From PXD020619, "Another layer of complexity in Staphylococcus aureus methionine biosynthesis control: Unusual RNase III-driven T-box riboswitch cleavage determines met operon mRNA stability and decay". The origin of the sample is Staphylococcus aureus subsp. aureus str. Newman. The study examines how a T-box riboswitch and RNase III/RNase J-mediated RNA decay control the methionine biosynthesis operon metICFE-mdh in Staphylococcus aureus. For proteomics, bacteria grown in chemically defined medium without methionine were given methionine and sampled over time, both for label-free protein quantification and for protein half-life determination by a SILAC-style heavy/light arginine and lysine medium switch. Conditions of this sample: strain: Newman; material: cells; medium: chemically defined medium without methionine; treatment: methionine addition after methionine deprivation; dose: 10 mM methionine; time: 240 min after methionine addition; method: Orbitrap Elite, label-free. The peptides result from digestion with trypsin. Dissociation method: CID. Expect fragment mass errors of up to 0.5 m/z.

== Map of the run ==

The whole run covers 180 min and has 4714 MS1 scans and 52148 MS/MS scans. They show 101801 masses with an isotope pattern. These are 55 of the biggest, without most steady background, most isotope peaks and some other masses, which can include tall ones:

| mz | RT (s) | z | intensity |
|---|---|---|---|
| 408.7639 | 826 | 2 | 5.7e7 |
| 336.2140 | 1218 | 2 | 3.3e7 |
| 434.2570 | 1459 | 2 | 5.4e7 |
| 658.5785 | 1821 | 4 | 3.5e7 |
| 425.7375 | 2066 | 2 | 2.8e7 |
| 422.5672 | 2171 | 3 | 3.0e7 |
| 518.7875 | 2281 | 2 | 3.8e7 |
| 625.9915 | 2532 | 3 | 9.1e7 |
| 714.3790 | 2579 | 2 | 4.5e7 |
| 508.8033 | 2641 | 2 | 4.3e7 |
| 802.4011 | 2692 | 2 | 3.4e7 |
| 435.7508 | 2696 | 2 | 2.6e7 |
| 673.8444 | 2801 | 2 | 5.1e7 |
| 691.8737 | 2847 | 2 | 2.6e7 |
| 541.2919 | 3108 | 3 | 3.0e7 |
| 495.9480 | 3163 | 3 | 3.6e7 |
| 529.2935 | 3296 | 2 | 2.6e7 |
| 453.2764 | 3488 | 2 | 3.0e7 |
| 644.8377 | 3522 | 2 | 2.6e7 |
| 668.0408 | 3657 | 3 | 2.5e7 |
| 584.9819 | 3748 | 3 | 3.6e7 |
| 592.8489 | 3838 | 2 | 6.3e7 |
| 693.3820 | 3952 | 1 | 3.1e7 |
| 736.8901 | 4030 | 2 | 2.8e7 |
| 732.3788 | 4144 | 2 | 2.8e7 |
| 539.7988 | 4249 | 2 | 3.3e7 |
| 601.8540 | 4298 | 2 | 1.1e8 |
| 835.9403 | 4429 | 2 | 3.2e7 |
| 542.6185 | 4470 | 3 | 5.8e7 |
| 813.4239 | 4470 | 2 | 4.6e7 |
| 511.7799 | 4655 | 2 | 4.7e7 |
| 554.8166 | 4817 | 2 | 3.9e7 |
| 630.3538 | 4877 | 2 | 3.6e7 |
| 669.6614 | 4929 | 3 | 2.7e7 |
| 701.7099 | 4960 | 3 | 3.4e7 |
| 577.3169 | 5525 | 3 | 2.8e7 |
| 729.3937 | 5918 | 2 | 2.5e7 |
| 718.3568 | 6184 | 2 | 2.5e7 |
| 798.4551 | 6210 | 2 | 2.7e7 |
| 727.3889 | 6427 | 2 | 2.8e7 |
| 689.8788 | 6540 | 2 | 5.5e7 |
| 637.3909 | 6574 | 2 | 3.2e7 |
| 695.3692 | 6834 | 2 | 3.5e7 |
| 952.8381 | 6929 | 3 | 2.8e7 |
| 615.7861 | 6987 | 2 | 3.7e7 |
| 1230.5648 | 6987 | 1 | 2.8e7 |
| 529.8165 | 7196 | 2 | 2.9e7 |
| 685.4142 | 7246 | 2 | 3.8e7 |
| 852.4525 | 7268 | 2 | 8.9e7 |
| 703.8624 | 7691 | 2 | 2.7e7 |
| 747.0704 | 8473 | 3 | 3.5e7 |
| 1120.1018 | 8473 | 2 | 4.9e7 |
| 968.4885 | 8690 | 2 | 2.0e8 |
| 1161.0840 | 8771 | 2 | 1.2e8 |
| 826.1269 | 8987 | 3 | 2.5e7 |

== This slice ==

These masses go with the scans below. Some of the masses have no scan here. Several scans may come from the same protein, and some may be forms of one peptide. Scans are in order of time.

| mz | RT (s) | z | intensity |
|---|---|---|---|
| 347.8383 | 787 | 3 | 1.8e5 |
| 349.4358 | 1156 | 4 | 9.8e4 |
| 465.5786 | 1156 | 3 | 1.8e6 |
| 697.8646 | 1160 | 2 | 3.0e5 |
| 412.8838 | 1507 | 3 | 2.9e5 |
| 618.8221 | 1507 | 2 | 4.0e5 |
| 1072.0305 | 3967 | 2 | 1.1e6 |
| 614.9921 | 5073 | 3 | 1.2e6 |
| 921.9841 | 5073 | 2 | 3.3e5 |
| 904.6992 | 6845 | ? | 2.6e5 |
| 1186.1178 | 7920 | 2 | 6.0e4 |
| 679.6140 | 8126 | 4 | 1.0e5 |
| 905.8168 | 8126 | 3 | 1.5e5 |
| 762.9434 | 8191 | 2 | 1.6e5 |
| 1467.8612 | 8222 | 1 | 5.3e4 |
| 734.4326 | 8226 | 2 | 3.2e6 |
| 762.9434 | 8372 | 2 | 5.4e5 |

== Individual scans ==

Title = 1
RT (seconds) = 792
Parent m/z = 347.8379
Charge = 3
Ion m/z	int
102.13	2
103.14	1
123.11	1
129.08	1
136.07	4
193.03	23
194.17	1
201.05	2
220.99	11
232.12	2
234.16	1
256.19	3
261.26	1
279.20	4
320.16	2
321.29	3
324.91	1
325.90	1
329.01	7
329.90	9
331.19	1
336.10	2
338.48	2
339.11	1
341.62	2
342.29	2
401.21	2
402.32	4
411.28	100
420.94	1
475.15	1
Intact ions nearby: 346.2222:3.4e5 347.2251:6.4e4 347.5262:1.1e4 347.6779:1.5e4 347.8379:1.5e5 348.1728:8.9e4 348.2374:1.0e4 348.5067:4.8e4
Peptide: GYYKEPER [good]
Protein: Putative long chain fatty acid-CoA ligase VraA (NWMN_2506, A0A0H3KAL4)
Assignments:
136.07 imm Y
193.03 a2
220.99 b2
329.01 y7(3+)
329.90 y5(2+)
402.32 y6-18(2+)
411.28 y6(2+)

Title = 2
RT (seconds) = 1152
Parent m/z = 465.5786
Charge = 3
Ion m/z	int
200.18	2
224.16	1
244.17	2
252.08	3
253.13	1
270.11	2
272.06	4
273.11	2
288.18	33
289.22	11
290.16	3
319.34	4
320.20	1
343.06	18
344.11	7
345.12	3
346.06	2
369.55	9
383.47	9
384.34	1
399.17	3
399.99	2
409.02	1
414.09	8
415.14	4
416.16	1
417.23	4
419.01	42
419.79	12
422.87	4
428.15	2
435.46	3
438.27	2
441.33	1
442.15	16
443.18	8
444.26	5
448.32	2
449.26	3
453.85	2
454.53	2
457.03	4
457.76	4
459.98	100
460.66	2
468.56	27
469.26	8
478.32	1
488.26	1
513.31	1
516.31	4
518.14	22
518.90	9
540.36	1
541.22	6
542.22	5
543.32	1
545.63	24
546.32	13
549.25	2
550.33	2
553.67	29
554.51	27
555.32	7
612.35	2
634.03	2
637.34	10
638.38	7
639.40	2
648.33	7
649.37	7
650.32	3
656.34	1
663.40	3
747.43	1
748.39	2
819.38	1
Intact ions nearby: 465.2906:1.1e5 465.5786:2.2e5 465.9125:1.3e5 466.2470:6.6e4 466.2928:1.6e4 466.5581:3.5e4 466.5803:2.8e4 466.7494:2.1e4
Peptide: EC(cam)AVVAKPHDIR [firm]
Protein: Putative long chain fatty acid-CoA ligase VraA (NWMN_2506, A0A0H3KAL4)
Assignments:
272.06 b2-18
288.18 y2
343.06 b3-18
369.55 y10(3+)
383.47 y6(2+)
419.01 y7(2+)
442.15 b4-18
468.56 y8(2+)
518.14 y9(2+)
541.22 b5-18
545.63 b10-18(2+) or b10-17(2+)
553.67 y10(2+)
637.34 y5

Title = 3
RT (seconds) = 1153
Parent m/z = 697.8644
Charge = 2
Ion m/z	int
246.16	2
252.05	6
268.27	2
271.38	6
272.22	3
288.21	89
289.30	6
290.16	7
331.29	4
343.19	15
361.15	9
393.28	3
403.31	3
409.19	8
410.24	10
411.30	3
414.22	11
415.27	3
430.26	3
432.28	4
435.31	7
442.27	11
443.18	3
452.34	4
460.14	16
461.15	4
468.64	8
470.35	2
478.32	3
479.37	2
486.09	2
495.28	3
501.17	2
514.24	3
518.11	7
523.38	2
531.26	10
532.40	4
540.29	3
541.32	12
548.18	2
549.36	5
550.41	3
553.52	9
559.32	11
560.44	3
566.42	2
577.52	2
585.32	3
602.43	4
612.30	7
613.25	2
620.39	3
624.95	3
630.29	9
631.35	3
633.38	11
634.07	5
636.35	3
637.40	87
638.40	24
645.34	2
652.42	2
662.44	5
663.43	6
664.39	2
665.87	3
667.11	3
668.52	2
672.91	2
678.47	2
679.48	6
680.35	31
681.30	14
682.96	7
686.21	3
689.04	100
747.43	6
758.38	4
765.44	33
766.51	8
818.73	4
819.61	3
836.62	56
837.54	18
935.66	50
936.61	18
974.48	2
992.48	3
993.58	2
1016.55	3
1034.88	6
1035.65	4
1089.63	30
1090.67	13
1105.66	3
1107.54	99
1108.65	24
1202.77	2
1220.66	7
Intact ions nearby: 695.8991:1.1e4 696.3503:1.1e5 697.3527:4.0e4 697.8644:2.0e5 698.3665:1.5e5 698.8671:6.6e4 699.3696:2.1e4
The same neutral mass as scan 2, at another charge and at about the same time. The peaks in common include that scan's y2, y5, y8(2+) and y10(2+).
Peptide: EC(cam)AVVAKPHDIR [firm]
Protein: Putative long chain fatty acid-CoA ligase VraA (NWMN_2506, A0A0H3KAL4)
Assignments:
288.21 y2
290.16 b2
343.19 b3-18
361.15 b3
403.31 y3
432.28 a4
442.27 b4-18
443.18 b4-18 isotope
460.14 b4
461.15 b4 isotope
468.64 y8(2+)
531.26 a5
540.29 y4
541.32 b5-18
553.52 y10(2+)
559.32 b5
560.44 b5 isotope
612.30 b6-18
613.25 b6-18 isotope
620.39 y5-17
630.29 b6
631.35 b6 isotope
633.38 y11(2+)
637.40 y5
638.40 y5 isotope
689.04 parent-18(2+)
747.43 y6-18
758.38 b7
765.44 y6
766.51 y6 isotope
836.62 y7
837.54 y7 isotope
935.66 y8
936.61 y8 isotope
974.48 b9-18
992.48 b9
993.58 b9 isotope
1016.55 y9-18
1089.63 b10-18
1090.67 b10-18 isotope
1105.66 y10
1107.54 b10
1108.65 b10 isotope
1220.66 b11

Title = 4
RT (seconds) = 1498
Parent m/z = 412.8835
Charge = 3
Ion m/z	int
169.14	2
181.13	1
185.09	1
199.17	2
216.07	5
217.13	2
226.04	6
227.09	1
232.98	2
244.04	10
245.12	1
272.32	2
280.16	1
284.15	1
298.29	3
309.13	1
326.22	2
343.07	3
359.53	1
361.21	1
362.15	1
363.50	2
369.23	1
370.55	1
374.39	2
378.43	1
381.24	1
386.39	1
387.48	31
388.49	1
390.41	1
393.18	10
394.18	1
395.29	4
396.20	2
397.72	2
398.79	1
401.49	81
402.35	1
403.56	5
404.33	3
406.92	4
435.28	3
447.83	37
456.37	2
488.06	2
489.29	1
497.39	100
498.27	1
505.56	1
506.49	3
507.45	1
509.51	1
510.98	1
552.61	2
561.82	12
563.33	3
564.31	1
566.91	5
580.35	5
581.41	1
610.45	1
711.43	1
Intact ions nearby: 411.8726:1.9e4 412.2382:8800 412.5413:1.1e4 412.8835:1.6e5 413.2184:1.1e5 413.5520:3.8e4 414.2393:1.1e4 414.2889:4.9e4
Peptide: NEVAPYKYPR [firm]
Protein: Putative long chain fatty acid-CoA ligase VraA (NWMN_2506, A0A0H3KAL4)
Assignments:
216.07 a2
226.04 b2-18
244.04 b2
343.07 b3
393.18 b7-17(2+) or b7-18(2+)
401.49 b7(2+)
406.92 parent-18(3+)
435.28 y3
447.83 y7(2+)
497.39 y8(2+)
561.82 y9(2+)
563.33 y4
564.31 y4 isotope

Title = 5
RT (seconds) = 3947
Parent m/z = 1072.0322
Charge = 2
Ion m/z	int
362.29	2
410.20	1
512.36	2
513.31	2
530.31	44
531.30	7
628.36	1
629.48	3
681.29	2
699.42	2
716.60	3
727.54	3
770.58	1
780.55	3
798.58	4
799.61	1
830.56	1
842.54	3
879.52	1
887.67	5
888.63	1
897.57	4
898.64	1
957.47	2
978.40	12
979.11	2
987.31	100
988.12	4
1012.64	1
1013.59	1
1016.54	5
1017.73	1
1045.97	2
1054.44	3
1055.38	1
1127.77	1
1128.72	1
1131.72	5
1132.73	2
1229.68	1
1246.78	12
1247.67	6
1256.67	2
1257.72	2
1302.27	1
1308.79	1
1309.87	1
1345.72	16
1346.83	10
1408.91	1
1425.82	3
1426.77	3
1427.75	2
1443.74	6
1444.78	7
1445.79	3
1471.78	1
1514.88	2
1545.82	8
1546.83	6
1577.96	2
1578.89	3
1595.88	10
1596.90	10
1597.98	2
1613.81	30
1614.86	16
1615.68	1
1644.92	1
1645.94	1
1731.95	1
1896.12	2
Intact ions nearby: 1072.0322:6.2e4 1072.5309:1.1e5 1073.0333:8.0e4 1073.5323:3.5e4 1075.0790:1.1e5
Peptide: GIPGSSVTVVDDEGNSVPANTK [firm]
Protein: Putative long chain fatty acid-CoA ligase VraA (NWMN_2506, A0A0H3KAL4)
Assignments:
362.29 y3
513.31 y5-17
530.31 y5
531.30 y5 isotope
629.48 y6
716.60 y7
780.55 b9-18
798.58 b9
799.61 b9 isotope
830.56 y8
887.67 y9
888.63 y9 isotope
897.57 b10
898.64 b10 isotope
978.40 y20-18(2+)
987.31 y20(2+)
1012.64 b11
1016.54 y10
1017.73 y10 isotope
1131.72 y11
1132.73 y11 isotope
1246.78 y12
1247.67 y12 isotope
1256.67 b13
1257.72 b13 isotope
1345.72 y13
1346.83 y13 isotope
1426.77 y14-18
1444.78 y14
1445.79 y14 isotope
1514.88 b16
1545.82 y15
1546.83 y15 isotope
1595.88 b17-18
1596.90 b17-18 isotope
1613.81 b17
1614.86 b17 isotope

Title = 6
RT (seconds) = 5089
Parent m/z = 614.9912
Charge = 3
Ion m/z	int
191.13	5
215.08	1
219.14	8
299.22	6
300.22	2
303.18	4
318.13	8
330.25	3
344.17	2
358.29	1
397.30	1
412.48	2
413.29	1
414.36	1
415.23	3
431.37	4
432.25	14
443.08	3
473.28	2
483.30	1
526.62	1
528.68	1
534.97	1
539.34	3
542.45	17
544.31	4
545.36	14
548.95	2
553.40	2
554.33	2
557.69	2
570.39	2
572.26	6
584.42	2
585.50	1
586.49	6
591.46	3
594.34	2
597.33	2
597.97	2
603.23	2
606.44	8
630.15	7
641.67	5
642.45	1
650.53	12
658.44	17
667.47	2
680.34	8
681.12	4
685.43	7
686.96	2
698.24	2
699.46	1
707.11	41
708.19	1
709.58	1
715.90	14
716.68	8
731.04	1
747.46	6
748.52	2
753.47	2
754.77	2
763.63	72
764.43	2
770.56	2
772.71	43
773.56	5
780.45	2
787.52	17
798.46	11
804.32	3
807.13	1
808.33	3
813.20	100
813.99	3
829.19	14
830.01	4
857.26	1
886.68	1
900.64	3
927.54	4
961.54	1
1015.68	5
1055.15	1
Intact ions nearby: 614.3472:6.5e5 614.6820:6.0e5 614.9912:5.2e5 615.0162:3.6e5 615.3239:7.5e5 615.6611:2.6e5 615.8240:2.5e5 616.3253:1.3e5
Peptide: AFVILQDHTAGDDTLVK [firm]
Protein: Putative long chain fatty acid-CoA ligase VraA (NWMN_2506, A0A0H3KAL4)
Assignments:
191.13 a2
219.14 b2
318.13 b3
431.37 b4
542.45 y15(3+)
544.31 b5
586.49 y11(2+)
650.53 y12(2+)
707.11 y13(2+)
747.46 y7
748.52 y7 isotope
763.63 y14(2+)
787.52 b7
813.20 y15(2+)

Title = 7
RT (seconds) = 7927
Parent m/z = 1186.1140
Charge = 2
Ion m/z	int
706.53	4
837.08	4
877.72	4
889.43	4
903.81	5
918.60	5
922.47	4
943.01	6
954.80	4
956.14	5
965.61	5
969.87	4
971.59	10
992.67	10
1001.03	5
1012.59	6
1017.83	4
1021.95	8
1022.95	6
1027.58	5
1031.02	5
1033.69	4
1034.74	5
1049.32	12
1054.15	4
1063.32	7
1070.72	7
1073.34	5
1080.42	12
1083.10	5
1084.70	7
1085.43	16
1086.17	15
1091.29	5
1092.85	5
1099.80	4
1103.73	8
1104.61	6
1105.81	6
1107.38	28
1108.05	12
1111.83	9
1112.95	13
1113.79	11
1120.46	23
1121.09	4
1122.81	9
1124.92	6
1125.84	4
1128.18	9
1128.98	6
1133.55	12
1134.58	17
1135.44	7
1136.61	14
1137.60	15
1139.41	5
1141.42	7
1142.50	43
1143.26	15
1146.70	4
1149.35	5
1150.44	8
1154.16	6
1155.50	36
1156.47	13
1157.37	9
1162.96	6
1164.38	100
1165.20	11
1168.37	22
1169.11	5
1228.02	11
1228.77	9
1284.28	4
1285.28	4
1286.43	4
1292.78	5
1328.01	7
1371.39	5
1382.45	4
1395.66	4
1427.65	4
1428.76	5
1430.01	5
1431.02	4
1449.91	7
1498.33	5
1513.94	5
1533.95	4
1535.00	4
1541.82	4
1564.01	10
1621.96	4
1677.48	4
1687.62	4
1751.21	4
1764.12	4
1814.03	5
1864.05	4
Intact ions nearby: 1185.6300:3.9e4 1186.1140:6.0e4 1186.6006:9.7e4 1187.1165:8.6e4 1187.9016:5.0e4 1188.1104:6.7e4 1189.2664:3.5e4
Peptide: no peptide assigned

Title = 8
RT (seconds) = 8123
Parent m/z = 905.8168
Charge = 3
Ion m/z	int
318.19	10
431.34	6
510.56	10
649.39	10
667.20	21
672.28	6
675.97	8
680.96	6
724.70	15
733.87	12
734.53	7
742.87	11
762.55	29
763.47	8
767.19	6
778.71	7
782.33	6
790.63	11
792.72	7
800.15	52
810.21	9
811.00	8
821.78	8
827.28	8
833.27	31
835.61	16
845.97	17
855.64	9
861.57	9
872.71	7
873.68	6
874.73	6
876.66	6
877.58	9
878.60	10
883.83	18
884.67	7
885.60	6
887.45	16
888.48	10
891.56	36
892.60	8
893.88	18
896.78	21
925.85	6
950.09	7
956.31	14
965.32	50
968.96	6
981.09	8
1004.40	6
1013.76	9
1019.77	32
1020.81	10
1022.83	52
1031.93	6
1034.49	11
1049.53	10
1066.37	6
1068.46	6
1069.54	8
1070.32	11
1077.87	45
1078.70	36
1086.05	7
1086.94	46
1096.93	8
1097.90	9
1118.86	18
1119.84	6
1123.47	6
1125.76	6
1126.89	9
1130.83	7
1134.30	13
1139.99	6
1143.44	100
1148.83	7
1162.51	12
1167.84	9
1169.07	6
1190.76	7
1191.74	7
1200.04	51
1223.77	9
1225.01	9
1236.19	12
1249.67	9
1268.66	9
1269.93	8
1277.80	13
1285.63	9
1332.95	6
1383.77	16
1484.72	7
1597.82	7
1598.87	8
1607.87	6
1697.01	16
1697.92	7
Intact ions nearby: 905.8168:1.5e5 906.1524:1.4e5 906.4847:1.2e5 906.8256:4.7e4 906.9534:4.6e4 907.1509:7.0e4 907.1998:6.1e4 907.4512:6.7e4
Against scan 6, the neutral mass is about 872.48 Da heavier. Shared peaks include that scan's b3 and b4. Shifted by that mass, divided by the ion's charge: scan 6's y11(2+) to 1022.83 (y18(2+) here), y12(2+) to 1086.94 (y19(2+) here), y13(2+) to 1143.44 (y20(2+) here), y14(2+) to 1200.04 (y21(2+) here), y15(3+) to 833.27 (y22(3+) here).
Peptide: AFVILQDHTAGDDTLVKELQQFVK [firm]
Protein: Putative long chain fatty acid-CoA ligase VraA (NWMN_2506, A0A0H3KAL4)
Assignments:
318.19 b3
431.34 b4
510.56 y8(2+)
649.39 y5
667.20 y11(2+)
724.70 y12(2+)
742.87 b14(2+)
762.55 y6
763.47 y6 isotope
782.33 y13(2+)
790.63 b15-18(2+)
833.27 y22(3+)
845.97 y15(2+)
891.56 y7
892.60 y7 isotope
896.78 y16(2+)
956.31 y17-18(2+)
965.32 y17(2+)
1013.76 y18-18(2+)
1019.77 y8
1020.81 y8 isotope
1022.83 y18(2+)
1034.49 b19(2+)
1077.87 y19-18(2+)
1086.94 y19(2+)
1118.86 y9
1119.84 y9 isotope
1125.76 a11
1134.30 y20-18(2+)
1143.44 y20(2+)
1162.51 b21(2+)
1190.76 y21-18(2+)
1200.04 y21(2+)
1268.66 b12
1285.63 b23(2+)
1332.95 y11
1383.77 b13
1484.72 b14
1597.82 b15
1598.87 b15 isotope
1697.01 b16
1697.92 b16 isotope

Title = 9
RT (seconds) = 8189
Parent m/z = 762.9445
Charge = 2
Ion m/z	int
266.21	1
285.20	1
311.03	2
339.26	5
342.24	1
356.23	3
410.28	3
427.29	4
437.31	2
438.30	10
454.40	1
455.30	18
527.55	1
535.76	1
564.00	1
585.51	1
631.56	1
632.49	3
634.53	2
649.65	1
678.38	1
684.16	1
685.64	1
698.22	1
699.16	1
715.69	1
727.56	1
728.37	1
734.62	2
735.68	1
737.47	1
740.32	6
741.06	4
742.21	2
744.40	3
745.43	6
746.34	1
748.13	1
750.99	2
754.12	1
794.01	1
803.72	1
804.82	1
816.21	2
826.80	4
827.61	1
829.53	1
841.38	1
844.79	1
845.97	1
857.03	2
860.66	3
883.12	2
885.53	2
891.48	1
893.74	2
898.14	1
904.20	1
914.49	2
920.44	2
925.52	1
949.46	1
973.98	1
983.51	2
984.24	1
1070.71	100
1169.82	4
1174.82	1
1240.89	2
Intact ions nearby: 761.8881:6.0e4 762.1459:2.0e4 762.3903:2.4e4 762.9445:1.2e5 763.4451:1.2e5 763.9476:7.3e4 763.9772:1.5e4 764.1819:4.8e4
Peptide: unknown

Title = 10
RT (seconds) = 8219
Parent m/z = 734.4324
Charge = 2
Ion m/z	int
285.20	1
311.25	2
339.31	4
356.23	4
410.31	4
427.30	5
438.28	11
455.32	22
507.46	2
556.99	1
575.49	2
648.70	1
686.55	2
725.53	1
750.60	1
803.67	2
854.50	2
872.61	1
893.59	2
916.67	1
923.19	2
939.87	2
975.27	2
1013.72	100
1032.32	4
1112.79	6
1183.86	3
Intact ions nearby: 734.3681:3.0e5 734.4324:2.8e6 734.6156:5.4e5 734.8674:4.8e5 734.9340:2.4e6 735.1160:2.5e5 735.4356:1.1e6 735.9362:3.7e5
Peptide: GNIAVPLDLPALFK [firm]
Protein: Putative long chain fatty acid-CoA ligase VraA (NWMN_2506, A0A0H3KAL4)
Assignments:
339.31 b4-17
356.23 b4
427.30 a5
438.28 b5-17
455.32 b5
507.46 y9(2+)
575.49 y5
893.59 b9
916.67 y8
1013.72 y9
1112.79 y10
1183.86 y11

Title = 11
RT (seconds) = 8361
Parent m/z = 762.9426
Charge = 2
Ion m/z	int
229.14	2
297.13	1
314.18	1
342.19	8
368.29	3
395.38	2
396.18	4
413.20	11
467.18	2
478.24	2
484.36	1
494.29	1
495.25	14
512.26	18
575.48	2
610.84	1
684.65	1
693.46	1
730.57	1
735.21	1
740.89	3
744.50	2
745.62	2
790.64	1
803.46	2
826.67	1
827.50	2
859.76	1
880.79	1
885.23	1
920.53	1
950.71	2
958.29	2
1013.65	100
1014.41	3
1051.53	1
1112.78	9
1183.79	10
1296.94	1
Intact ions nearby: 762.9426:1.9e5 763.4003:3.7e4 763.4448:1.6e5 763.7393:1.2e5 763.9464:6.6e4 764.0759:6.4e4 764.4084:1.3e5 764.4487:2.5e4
Against scan 10, this peptide measures about 57.02 Da heavier. The peaks in common include scan 10's y5, y9, y10 and y11. Moved by the same mass: scan 10's b4 to 413.20, b5 to 512.26, b9 to 950.71.
Peptide: (cam)-GNIAVPLDLPALFK [tentative]
Protein: Putative long chain fatty acid-CoA ligase VraA (NWMN_2506, A0A0H3KAL4), if the peptide is right
Assignments:
342.19 b3
396.18 b4-17
413.20 b4
495.25 b5-17
512.26 b5
575.48 y5
950.71 b9
1013.65 y9
1112.78 y10
1183.79 y11

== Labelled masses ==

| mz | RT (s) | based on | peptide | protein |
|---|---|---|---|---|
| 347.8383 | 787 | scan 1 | GYYKEPER | Putative long chain fatty acid-CoA ligase VraA (A0A0H3KAL4) |
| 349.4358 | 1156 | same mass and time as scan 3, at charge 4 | EC(cam)AVVAKPHDIR | Putative long chain fatty acid-CoA ligase VraA (A0A0H3KAL4) |
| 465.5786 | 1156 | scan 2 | EC(cam)AVVAKPHDIR | Putative long chain fatty acid-CoA ligase VraA (A0A0H3KAL4) |
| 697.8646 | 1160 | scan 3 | EC(cam)AVVAKPHDIR | Putative long chain fatty acid-CoA ligase VraA (A0A0H3KAL4) |
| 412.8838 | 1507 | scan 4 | NEVAPYKYPR | Putative long chain fatty acid-CoA ligase VraA (A0A0H3KAL4) |
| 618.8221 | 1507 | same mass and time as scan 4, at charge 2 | NEVAPYKYPR | Putative long chain fatty acid-CoA ligase VraA (A0A0H3KAL4) |
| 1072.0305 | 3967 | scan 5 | GIPGSSVTVVDDEGNSVPANTK | Putative long chain fatty acid-CoA ligase VraA (A0A0H3KAL4) |
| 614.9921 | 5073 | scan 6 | AFVILQDHTAGDDTLVK | Putative long chain fatty acid-CoA ligase VraA (A0A0H3KAL4) |
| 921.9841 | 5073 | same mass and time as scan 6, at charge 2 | AFVILQDHTAGDDTLVK | Putative long chain fatty acid-CoA ligase VraA (A0A0H3KAL4) |
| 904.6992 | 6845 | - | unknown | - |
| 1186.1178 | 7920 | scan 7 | unknown | - |
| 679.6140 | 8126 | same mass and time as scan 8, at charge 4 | AFVILQDHTAGDDTLVKELQQFVK | Putative long chain fatty acid-CoA ligase VraA (A0A0H3KAL4) |
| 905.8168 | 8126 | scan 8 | AFVILQDHTAGDDTLVKELQQFVK | Putative long chain fatty acid-CoA ligase VraA (A0A0H3KAL4) |
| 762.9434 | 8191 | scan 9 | unknown | - |
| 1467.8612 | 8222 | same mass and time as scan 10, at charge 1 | GNIAVPLDLPALFK | Putative long chain fatty acid-CoA ligase VraA (A0A0H3KAL4) |
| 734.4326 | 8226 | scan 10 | GNIAVPLDLPALFK | Putative long chain fatty acid-CoA ligase VraA (A0A0H3KAL4) |
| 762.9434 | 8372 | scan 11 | (cam)-GNIAVPLDLPALFK (uncertain) | Putative long chain fatty acid-CoA ligase VraA (A0A0H3KAL4), if the peptide is right |

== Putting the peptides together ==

- Scans 1, 2, 3, 4, 5, 6, 8 and 10: 7 peptides of Putative long chain fatty acid-CoA ligase VraA (NWMN_2506, A0A0H3KAL4). These scans cover residues 351-394, 452-463 and 469-502 of its 539 residues. Scan 11 may belong here too.